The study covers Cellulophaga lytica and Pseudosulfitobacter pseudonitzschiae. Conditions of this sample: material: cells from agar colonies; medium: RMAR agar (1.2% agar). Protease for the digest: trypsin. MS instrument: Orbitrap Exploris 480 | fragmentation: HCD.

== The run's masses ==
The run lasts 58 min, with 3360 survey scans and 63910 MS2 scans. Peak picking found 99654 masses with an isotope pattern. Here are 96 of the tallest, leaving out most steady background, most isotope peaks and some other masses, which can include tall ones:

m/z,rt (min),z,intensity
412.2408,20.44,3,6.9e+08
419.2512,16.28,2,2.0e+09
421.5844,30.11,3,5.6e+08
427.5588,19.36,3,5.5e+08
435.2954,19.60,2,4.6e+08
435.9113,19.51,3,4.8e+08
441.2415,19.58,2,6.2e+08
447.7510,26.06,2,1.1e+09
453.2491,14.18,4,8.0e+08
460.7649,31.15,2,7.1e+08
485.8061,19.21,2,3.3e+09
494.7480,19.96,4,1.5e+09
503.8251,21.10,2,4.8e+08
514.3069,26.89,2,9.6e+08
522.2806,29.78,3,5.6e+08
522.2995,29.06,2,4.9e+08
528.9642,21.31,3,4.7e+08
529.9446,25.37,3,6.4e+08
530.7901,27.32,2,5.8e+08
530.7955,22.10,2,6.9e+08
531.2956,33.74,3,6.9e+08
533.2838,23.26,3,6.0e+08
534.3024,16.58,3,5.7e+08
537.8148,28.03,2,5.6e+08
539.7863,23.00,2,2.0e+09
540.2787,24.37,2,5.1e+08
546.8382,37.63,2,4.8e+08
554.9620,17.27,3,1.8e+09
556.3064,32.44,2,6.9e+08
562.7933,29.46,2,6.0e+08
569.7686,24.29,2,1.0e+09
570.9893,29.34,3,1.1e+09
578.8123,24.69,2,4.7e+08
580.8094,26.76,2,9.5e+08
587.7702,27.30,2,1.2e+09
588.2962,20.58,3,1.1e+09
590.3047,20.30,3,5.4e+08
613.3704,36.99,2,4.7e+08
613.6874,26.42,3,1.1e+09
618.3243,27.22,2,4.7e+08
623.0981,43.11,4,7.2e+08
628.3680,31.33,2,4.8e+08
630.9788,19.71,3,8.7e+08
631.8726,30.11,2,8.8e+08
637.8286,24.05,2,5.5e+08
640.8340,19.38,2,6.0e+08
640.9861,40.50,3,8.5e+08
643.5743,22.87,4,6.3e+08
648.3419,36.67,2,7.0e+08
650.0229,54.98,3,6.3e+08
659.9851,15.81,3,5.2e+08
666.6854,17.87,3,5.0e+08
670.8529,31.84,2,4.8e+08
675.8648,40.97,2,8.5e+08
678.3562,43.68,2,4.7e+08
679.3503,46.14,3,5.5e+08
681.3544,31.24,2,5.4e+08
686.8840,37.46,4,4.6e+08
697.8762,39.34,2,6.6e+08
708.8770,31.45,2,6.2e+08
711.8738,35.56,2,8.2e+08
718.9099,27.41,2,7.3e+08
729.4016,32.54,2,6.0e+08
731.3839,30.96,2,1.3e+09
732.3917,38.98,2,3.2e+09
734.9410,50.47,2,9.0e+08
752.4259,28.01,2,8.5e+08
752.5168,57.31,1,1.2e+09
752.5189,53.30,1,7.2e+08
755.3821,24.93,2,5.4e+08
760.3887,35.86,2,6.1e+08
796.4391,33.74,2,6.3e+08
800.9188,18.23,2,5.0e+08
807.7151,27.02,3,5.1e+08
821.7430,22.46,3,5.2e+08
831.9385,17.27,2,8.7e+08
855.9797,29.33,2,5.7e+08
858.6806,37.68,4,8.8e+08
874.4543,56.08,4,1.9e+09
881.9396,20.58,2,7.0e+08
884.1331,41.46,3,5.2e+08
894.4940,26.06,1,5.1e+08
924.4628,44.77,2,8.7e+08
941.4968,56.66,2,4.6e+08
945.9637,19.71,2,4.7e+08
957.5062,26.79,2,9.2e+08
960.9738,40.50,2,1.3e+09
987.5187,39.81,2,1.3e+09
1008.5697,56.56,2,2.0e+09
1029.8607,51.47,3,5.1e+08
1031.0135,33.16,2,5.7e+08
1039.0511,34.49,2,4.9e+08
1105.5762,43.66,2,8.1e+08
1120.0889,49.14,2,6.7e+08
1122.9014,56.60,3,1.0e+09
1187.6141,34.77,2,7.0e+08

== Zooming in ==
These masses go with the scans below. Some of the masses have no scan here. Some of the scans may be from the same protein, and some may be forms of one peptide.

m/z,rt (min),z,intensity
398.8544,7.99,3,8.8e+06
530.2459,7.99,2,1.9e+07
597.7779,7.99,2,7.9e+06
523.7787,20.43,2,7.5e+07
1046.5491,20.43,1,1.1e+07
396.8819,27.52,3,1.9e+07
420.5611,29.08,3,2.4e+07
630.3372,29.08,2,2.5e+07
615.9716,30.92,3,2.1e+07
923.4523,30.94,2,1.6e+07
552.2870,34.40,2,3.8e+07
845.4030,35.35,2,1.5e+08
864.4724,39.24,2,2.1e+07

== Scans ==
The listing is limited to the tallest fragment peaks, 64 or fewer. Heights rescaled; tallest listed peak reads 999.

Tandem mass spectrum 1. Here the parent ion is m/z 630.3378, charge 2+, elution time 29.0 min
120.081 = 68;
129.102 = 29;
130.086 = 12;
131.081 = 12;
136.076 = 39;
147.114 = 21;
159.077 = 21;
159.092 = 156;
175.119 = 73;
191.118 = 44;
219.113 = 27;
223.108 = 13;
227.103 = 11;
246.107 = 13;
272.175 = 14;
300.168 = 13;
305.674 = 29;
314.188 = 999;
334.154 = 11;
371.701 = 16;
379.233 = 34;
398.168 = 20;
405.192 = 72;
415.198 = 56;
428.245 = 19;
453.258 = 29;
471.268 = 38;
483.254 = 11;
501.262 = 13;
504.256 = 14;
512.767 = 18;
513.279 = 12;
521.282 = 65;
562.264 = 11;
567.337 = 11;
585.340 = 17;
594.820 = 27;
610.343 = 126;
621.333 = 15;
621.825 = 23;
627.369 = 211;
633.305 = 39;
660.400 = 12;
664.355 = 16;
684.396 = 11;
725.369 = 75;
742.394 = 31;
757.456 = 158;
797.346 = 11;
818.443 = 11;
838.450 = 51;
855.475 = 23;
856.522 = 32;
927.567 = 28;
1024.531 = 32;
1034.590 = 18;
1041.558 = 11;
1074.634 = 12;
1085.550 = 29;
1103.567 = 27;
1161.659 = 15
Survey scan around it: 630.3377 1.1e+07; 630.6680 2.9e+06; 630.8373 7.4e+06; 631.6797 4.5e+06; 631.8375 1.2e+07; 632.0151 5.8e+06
Sequence: AFWLDPAQRR
ID confidence: 99%
Could also be: none
Protein: Gliding motility-associated lipoprotein GldJ (Celly_2068, F0REB5)
Peak identities: y1 at 175.119, y5 at 627.369, y5(2+) at 314.188, y6 at 742.394, y6(2+) at 371.701, y7 at 855.475, y7(2+) at 428.245, y8 at 1041.558, y8(2+) at 521.282, y9(2+) at 594.820, b2 at 219.113, b3 at 405.192, b5 at 633.305, b9 at 1085.550, y5-NH3 at 610.343, y5-NH3(2+) at 305.674, y6-NH3 at 725.369, y7-NH3 at 838.450, y8-NH3 at 1024.531, y8-NH3(2+) at 512.767, a2 at 191.118, precursor-H2O(2+) at 621.333, precursor-NH3(2+) at 621.825, WL-CO internal at 272.175, WL internal at 300.168, FW internal at 334.154, WLD internal at 415.198, PAQR internal at 453.258, FWLD internal at 562.264, imm(F) at 120.081, imm(W) at 159.092

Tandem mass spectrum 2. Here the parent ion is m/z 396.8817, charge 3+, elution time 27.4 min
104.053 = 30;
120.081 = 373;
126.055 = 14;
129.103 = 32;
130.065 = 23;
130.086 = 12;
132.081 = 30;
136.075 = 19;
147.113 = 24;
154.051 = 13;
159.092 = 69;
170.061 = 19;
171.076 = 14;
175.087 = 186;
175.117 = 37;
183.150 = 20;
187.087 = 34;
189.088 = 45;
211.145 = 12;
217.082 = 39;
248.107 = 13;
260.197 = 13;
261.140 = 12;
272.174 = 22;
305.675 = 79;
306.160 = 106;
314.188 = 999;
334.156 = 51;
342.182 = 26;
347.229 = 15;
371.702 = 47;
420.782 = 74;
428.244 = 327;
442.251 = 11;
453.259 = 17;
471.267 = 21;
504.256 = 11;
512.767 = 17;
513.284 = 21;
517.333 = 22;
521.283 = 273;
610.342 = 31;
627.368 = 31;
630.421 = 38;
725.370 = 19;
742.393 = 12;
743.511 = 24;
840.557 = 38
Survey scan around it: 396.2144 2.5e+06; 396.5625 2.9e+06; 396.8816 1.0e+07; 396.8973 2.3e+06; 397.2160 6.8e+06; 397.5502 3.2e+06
Compared with scan 1, this peptide measures about 71.04 Da lighter. Recurring here: that scan's y1, y5, y5(2+), y6, y6(2+), y7(2+) and y8(2+). Moved by the same mass: scan 1's b3 to 334.156 (b2 here).
Sequence: FWLDPAQRR
ID confidence: 99%
Could also be: none
Protein: Gliding motility-associated lipoprotein GldJ (Celly_2068, F0REB5)
Peak identities: y1 at 175.117, y5 at 627.368, y5(2+) at 314.188, y6 at 742.393, y6(2+) at 371.702, y7(2+) at 428.244, y8(2+) at 521.283, b2 at 334.156, y3-NH3 at 442.251, y4-NH3 at 513.284, y5-NH3 at 610.342, y5-NH3(2+) at 305.675, y6-NH3 at 725.370, y8-NH3(2+) at 512.767, a2 at 306.160, PAQR internal at 453.259, imm(F) at 120.081, imm(W) at 159.092

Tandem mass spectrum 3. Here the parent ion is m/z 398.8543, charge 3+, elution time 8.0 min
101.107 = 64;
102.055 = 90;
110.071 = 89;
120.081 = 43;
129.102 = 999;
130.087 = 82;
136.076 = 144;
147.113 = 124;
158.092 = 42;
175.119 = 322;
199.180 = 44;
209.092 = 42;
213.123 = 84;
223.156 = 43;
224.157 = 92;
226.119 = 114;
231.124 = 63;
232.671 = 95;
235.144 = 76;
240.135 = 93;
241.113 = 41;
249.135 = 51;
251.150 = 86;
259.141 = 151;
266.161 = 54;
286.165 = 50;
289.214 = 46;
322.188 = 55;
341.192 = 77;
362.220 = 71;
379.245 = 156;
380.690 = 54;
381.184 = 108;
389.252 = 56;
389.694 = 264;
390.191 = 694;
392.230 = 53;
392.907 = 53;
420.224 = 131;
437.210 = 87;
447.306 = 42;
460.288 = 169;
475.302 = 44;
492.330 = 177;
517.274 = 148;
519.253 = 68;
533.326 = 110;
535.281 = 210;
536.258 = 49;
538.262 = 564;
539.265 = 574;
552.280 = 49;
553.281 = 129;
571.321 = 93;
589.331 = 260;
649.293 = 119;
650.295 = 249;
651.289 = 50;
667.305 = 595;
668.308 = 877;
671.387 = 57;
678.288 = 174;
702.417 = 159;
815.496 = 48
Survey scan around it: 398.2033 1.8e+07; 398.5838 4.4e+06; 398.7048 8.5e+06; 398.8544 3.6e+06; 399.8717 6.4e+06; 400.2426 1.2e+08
Sequence: GYRDGEPGSTR
ID confidence: 90%
Could also be: none
Protein: Gliding motility-associated lipoprotein GldJ (Celly_2068, F0REB5)
Peak identities: y1 at 175.119, y4 at 420.224, y5 at 517.274, y5(2+) at 259.141, b6 at 678.288, y1-NH3 at 158.092, a6 at 650.295, imm(E) at 102.055, imm(Y) at 136.076

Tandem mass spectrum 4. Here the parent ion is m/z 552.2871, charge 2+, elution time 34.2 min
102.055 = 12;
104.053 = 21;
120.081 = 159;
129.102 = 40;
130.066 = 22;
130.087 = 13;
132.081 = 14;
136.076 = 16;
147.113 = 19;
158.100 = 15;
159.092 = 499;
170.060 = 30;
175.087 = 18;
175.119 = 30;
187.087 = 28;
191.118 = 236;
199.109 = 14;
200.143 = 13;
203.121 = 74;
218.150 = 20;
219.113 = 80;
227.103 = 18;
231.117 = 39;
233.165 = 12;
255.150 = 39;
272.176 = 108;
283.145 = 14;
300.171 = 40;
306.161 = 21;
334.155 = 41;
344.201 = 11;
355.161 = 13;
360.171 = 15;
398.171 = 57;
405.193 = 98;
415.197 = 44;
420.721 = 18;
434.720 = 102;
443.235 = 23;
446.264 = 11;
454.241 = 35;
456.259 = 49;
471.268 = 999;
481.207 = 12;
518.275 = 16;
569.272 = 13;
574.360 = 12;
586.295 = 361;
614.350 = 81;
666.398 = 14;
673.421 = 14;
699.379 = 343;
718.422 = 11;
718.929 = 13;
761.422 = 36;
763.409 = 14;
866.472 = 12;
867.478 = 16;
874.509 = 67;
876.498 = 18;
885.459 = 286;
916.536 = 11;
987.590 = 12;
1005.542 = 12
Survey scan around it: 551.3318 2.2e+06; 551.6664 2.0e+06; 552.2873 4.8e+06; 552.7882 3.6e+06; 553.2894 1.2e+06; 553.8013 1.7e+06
Compared with scan 1, the neutral mass is about 156.10 Da lighter. Recurring here: scan 1's b2, b3 and y1. Shifted by that mass, divided by the ion's charge: that scan's y5 to 471.268 (y4 here), y6 to 586.295 (y5 here), y7 to 699.379 (y6 here), y8 to 885.459 (y7 here), y8(2+) to 443.235 (y7(2+) here).
Sequence: AFWLDPAQR
ID confidence: 99%
Could also be: none
Protein: Gliding motility-associated lipoprotein GldJ (Celly_2068, F0REB5)
Peak identities: y1 at 175.119, y4 at 471.268, y5 at 586.295, y6 at 699.379, y7 at 885.459, y7(2+) at 443.235, b2 at 219.113, b3 at 405.193, b4 at 518.275, y4-NH3 at 454.241, y5-NH3 at 569.272, y7-NH3(2+) at 434.720, a2 at 191.118, WL-CO internal at 272.176, WL internal at 300.171, FW-CO internal at 306.161, FW internal at 334.155, WLD internal at 415.197, imm(F) at 120.081, imm(W) at 159.092
Likely also present: RLADPLAELVKIDAK (3+, m/z 551.33): y1 at 147.113, y2 at 218.150, y4 at 446.264, b4 at 456.259, y5 at 574.360, b6 at 666.398, y6 at 673.421, b8 at 866.472

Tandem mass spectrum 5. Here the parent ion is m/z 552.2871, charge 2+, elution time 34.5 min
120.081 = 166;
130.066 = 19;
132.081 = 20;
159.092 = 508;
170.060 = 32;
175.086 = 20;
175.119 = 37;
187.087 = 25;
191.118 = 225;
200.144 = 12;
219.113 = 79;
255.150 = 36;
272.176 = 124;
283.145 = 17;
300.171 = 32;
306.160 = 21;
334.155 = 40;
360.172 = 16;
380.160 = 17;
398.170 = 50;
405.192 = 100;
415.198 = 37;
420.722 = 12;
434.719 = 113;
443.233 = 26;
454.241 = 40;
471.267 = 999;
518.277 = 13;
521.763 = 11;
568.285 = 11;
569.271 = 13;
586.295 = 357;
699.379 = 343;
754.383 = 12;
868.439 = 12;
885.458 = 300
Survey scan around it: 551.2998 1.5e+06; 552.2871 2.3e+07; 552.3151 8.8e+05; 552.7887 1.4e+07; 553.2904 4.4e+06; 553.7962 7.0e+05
The same precursor as scan 4 and at about the same time. Recurring here: that scan's b3, b4, y1, y4, y5, y6, y7 and y7(2+).
Sequence: AFWLDPAQR
ID confidence: 99%
Could also be: none
Protein: Gliding motility-associated lipoprotein GldJ (Celly_2068, F0REB5)
Peak identities: y1 at 175.119, y4 at 471.267, y5 at 586.295, y6 at 699.379, y7 at 885.458, y7(2+) at 443.233, b2 at 219.113, b3 at 405.192, b4 at 518.277, y4-NH3 at 454.241, y5-H2O at 568.285, y5-NH3 at 569.271, y7-NH3 at 868.439, y7-NH3(2+) at 434.719, a2 at 191.118, WL-CO internal at 272.176, WL internal at 300.171, FW-CO internal at 306.160, FW internal at 334.155, WLD internal at 415.198, imm(F) at 120.081, imm(W) at 159.092

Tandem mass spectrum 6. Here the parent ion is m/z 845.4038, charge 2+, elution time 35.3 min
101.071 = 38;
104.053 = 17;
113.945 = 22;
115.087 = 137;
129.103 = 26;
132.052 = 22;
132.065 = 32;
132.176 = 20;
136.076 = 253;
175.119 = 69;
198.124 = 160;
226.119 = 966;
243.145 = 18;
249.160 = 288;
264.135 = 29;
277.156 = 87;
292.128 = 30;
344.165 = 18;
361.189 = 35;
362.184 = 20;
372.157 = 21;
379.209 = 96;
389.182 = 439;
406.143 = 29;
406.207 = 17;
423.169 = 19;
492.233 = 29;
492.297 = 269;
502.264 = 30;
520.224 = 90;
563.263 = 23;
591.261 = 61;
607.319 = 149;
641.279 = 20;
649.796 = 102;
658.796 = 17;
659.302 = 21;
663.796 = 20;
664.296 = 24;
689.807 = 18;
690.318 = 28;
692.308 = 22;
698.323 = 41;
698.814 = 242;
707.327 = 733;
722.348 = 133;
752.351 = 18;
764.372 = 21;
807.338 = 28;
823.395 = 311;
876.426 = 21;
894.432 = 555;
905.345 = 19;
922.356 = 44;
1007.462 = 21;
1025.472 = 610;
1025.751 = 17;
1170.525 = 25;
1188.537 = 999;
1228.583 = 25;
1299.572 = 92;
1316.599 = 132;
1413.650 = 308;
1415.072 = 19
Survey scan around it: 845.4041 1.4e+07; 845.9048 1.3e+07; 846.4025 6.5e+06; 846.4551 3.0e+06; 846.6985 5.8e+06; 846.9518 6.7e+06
Sequence: YLPQYMATDDIGFR
ID confidence: 99%
Could also be: none
Protein: Gliding motility-associated lipoprotein GldJ (Celly_2068, F0REB5)
Peak identities: y1 at 175.119, y3 at 379.209, y4 at 492.297, y5 at 607.319, y6 at 722.348, y7 at 823.395, y8 at 894.432, y9 at 1025.472, y10 at 1188.537, y11 at 1316.599, y11(2+) at 658.796, y12 at 1413.650, y12(2+) at 707.327, b2 at 277.156, b4 at 502.264, y3-NH3 at 362.184, y8-H2O at 876.426, y9-H2O at 1007.462, y10-H2O at 1170.525, y11-NH3 at 1299.572, y11-H2O(2+) at 649.796, y12-H2O(2+) at 698.323, y12-NH3(2+) at 698.814, a2 at 249.160, PQ-CO internal at 198.124, PQ internal at 226.119, QY-CO internal at 264.135, QY internal at 292.128, PQY internal at 389.182, QYM internal at 423.169, PQYM internal at 520.224, PQYMA internal at 591.261, PQYMAT internal at 692.308, imm(Q) at 101.071, imm(M) at 104.053, imm(Y) at 136.076, y11(2+) M+1 at 659.302

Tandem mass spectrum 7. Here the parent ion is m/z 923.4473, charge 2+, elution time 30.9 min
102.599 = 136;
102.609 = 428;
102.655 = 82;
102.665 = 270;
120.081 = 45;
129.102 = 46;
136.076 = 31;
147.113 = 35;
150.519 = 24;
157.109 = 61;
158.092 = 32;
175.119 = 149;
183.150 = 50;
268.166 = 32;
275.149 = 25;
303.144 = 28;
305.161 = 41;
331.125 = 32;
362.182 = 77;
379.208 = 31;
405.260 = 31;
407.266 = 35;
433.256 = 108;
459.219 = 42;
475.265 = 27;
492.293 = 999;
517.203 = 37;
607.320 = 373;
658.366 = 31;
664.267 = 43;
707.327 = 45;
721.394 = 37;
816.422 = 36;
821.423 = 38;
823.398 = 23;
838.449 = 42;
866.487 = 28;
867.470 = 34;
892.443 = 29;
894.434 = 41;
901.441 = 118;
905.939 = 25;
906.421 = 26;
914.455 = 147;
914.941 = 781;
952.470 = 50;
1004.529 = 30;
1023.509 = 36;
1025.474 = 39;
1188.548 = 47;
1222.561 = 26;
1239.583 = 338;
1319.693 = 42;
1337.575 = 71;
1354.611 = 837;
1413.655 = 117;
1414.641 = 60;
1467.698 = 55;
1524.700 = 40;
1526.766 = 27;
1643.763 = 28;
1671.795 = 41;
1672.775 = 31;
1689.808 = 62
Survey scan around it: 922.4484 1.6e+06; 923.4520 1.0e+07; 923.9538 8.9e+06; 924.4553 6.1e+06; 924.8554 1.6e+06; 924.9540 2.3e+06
Relative to scan 6, this peptide measures about 156.09 Da heavier. The peaks in common include that scan's y4, y5, y7, y8, y9, y10, y12 and y12(2+). Shifted by that mass: scan 6's b4 to 658.366 (b5 here).
Sequence: RYLPQYMATDDIGFR
ID confidence: 90%
Could also be: none
Protein: Gliding motility-associated lipoprotein GldJ (Celly_2068, F0REB5)
Peak identities: y1 at 175.119, y3 at 379.208, y4 at 492.293, y5 at 607.320, y7 at 823.398, y8 at 894.434, y9 at 1025.474, y10 at 1188.548, y12 at 1413.655, y12(2+) at 707.327, y14 at 1689.808, b3 at 433.256, b5 at 658.366, b6 at 821.423, b7 at 952.470, b8 at 1023.509, b10 at 1239.583, b11 at 1354.611, b12 at 1467.698, b13 at 1524.700, b14 at 1671.795, y1-H2O at 157.109, y1-NH3 at 158.092, y2-NH3 at 305.161, y3-NH3 at 362.182, y4-NH3 at 475.265, y14-NH3 at 1672.775, b2-NH3 at 303.144, b10-NH3 at 1222.561, b11-NH3 at 1337.575, a3 at 405.260, precursor-H2O(2+) at 914.455, precursor-NH3(2+) at 914.941, imm(F) at 120.081, imm(Y) at 136.076

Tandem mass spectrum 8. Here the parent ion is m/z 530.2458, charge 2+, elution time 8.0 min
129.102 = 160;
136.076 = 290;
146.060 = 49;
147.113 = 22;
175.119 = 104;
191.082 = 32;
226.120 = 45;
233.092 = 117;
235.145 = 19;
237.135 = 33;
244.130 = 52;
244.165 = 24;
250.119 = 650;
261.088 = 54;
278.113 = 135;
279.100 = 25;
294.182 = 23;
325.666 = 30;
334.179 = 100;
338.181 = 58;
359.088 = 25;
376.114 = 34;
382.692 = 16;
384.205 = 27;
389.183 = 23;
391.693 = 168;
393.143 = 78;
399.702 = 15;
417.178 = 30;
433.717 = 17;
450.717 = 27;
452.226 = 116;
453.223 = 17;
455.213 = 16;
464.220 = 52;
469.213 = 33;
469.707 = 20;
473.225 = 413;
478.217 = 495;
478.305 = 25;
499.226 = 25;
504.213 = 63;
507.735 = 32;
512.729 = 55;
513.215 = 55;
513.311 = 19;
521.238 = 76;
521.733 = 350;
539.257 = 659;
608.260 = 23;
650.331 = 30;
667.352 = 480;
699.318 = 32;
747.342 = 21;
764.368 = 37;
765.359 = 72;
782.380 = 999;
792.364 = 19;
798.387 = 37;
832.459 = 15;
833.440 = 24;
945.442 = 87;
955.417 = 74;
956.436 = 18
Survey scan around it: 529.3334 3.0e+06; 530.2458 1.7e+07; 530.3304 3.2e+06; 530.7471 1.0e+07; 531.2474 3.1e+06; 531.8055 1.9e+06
Sequence: NYDKSNYR
ID confidence: 99%
Could also be: none
Protein: Gliding motility-associated lipoprotein GldJ (Celly_2068, F0REB5)
Peak identities: y1 at 175.119, y2 at 338.181, y3 at 452.226, y4 at 539.257, y5 at 667.352, y5(2+) at 334.179, y6 at 782.380, y6(2+) at 391.693, y7 at 945.442, y7(2+) at 473.225, b2 at 278.113, b3 at 393.143, b4 at 521.238, y5-NH3 at 650.331, y5-NH3(2+) at 325.666, y6-H2O at 764.368, y6-NH3 at 765.359, y6-H2O(2+) at 382.692, y7-H2O(2+) at 464.220, b2-NH3 at 261.088, b3-NH3 at 376.114, b4-NH3 at 504.213, a2 at 250.119, precursor-NH3(2+) at 521.733, DK internal at 244.130, YD internal at 279.100, imm(Y) at 136.076

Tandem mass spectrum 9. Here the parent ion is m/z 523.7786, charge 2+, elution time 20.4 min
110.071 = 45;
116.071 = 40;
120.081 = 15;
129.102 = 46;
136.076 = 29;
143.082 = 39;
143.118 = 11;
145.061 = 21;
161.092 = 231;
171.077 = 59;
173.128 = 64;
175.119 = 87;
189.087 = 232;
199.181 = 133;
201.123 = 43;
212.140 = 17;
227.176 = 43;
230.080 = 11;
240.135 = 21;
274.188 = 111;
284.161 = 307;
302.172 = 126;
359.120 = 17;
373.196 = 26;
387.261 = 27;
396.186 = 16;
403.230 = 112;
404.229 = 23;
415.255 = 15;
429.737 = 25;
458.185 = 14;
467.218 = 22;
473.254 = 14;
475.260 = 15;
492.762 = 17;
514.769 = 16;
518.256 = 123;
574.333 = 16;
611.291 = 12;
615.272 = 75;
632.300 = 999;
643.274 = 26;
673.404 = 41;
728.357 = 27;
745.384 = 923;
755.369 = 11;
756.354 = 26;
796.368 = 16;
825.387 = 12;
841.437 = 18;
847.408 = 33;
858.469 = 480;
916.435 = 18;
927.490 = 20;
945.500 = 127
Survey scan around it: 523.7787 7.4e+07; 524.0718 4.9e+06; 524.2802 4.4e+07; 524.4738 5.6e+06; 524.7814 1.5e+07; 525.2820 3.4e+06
Sequence: TSLINDEVR
ID confidence: 99%
Could also be: none
Protein: Gliding motility-associated lipoprotein GldJ (Celly_2068, F0REB5)
Peak identities: y1 at 175.119, y2 at 274.188, y3 at 403.230, y4 at 518.256, y5 at 632.300, y6 at 745.384, y6(2+) at 373.196, y7 at 858.469, y7(2+) at 429.737, y8 at 945.500, y8(2+) at 473.254, b2 at 189.087, b3 at 302.172, b4 at 415.255, y5-NH3 at 615.272, y6-NH3 at 728.357, y7-NH3 at 841.437, y8-H2O at 927.490, b2-H2O at 171.077, b3-H2O at 284.161, a2 at 161.092, a4 at 387.261, precursor-H2O(2+) at 514.769, SL-CO internal at 173.128, LI-CO internal at 199.181, SL internal at 201.123, LI internal at 227.176, NDE internal at 359.120, NDEV internal at 458.185
Likely also present: IAVKDADGKETEYSADHIVVATGAR (5+, m/z 524.07): y4 at 404.229, y5 at 475.260, y6 at 574.333, y7 at 673.404

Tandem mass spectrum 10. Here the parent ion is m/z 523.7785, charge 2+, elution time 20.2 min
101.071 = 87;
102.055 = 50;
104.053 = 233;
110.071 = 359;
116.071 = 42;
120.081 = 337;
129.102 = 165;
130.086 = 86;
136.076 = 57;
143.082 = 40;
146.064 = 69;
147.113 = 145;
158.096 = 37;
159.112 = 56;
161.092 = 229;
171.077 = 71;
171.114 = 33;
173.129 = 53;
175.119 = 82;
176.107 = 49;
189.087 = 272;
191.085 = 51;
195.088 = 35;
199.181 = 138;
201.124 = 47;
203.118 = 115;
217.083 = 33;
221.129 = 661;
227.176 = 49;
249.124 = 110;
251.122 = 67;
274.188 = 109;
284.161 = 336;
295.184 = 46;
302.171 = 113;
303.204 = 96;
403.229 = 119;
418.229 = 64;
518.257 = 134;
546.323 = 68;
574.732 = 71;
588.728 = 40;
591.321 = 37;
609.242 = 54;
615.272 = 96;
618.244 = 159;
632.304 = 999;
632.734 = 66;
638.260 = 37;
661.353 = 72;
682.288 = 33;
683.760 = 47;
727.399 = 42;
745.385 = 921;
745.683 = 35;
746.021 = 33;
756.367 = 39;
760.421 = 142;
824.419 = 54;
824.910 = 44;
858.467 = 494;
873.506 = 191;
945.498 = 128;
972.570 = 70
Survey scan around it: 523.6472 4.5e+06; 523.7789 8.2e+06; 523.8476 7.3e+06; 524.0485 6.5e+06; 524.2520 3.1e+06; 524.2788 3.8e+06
Same precursor as scan 9 and at about the same time. Recurring here: scan 9's y1, y2, y3, y4, y5, y6, y7 and y8.
Sequence: TSLINDEVR
ID confidence: 99%
Could also be: none
Protein: Gliding motility-associated lipoprotein GldJ (Celly_2068, F0REB5)
Peak identities: y1 at 175.119, y2 at 274.188, y3 at 403.229, y4 at 518.257, y5 at 632.304, y6 at 745.385, y7 at 858.467, y8 at 945.498, b2 at 189.087, b3 at 302.171, y4-NH3(2+) at 251.122, y5-NH3 at 615.272, b2-H2O at 171.077, b3-H2O at 284.161, a2 at 161.092, SL-CO internal at 173.129, LI-CO internal at 199.181, SL internal at 201.124, LI internal at 227.176, imm(E) at 102.055

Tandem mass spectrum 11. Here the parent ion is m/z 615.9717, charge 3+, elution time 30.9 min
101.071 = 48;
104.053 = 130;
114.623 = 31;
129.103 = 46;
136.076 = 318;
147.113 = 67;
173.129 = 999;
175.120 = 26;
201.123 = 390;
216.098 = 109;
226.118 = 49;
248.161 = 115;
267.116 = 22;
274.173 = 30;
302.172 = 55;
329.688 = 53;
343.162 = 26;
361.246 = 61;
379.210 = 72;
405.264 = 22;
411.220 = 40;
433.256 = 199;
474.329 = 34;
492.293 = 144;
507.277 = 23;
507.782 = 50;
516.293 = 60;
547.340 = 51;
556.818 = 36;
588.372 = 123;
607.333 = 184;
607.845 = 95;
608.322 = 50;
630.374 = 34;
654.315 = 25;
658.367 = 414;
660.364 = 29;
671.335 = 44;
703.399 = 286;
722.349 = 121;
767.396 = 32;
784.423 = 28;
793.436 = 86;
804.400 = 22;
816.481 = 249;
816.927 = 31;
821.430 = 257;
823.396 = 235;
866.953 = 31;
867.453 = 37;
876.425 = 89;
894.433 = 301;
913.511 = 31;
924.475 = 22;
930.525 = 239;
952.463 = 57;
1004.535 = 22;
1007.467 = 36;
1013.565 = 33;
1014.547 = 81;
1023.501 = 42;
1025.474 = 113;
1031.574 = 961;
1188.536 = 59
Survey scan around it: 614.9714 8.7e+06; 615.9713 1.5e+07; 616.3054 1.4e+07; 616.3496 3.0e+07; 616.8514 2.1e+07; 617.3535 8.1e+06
Same neutral mass as scan 7, in a different charge state and at about the same time. Shared peaks include that scan's b8, y1, y3, y4, y7, y8, y9 and y10.
Sequence: RYLPQYMATDDIGFR
ID confidence: 99%
Could also be: none
Protein: Gliding motility-associated lipoprotein GldJ (Celly_2068, F0REB5)
Peak identities: y1 at 175.120, y3 at 379.210, y4 at 492.293, y6 at 722.349, y7 at 823.396, y8 at 894.433, y9 at 1025.474, y10 at 1188.536, b3 at 433.256, b5 at 658.367, b5(2+) at 329.688, b6 at 821.430, b6(2+) at 411.220, b7 at 952.463, b8 at 1023.501, y8-H2O at 876.425, y9-H2O at 1007.467, b6-NH3 at 804.400, a3 at 405.264, a5 at 630.374, a6 at 793.436, a7 at 924.475, imm(Q) at 101.071, imm(M) at 104.053, imm(Y) at 136.076

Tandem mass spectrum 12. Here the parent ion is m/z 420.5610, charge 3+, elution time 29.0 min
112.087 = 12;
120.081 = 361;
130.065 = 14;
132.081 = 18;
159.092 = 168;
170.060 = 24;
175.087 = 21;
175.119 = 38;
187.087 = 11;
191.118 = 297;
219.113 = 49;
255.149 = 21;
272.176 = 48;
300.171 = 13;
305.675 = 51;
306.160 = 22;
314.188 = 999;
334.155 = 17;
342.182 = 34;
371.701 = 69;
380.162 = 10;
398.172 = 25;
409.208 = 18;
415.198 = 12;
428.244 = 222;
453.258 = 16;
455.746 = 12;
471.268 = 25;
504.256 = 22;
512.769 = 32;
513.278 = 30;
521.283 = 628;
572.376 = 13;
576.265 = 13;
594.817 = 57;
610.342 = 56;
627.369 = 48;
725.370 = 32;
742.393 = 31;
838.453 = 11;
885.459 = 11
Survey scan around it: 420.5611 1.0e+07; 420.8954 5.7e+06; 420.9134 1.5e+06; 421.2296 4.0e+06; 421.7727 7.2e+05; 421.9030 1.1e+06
Same neutral mass as scan 1, in a different charge state and at about the same time. Shared peaks include scan 1's y1, y5, y5(2+), y6, y6(2+), y7(2+), y8(2+) and y9(2+).
Sequence: AFWLDPAQRR
ID confidence: 99%
Could also be: none
Protein: Gliding motility-associated lipoprotein GldJ (Celly_2068, F0REB5)
Peak identities: y1 at 175.119, y5 at 627.369, y5(2+) at 314.188, y6 at 742.393, y6(2+) at 371.701, y7(2+) at 428.244, y8(2+) at 521.283, y9(2+) at 594.817, b2 at 219.113, y5-NH3 at 610.342, y5-NH3(2+) at 305.675, y6-NH3 at 725.370, y7-NH3 at 838.453, y8-NH3(2+) at 512.769, a2 at 191.118, WL-CO internal at 272.176, WL internal at 300.171, FW-CO internal at 306.160, FW internal at 334.155, WLD internal at 415.198, PAQR internal at 453.258, imm(R-NH3) at 112.087, imm(F) at 120.081, imm(W) at 159.092

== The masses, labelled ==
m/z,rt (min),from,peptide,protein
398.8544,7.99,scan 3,GYRDGEPGSTR,Gliding motility-associated lipoprotein GldJ (F0REB5)
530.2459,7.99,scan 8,NYDKSNYR,Gliding motility-associated lipoprotein GldJ (F0REB5)
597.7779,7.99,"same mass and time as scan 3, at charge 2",GYRDGEPGSTR,Gliding motility-associated lipoprotein GldJ (F0REB5)
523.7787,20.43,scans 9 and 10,TSLINDEVR,Gliding motility-associated lipoprotein GldJ (F0REB5)
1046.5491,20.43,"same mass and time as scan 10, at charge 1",TSLINDEVR,Gliding motility-associated lipoprotein GldJ (F0REB5)
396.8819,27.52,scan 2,FWLDPAQRR,Gliding motility-associated lipoprotein GldJ (F0REB5)
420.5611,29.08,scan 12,AFWLDPAQRR,Gliding motility-associated lipoprotein GldJ (F0REB5)
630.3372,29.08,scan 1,AFWLDPAQRR,Gliding motility-associated lipoprotein GldJ (F0REB5)
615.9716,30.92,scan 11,RYLPQYMATDDIGFR,Gliding motility-associated lipoprotein GldJ (F0REB5)
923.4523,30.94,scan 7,RYLPQYMATDDIGFR,Gliding motility-associated lipoprotein GldJ (F0REB5)
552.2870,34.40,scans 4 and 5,AFWLDPAQR,Gliding motility-associated lipoprotein GldJ (F0REB5)
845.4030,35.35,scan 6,YLPQYMATDDIGFR,Gliding motility-associated lipoprotein GldJ (F0REB5)
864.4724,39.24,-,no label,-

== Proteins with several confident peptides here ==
- Scans 1, 2, 3, 4, 5, 6, 7, 8, 9, 10, 11 and 12: 8 peptides of Gliding motility-associated lipoprotein GldJ (Celly_2068, F0REB5). These scans cover residues 435-445, 482-498 and 509-532 of its 555 residues.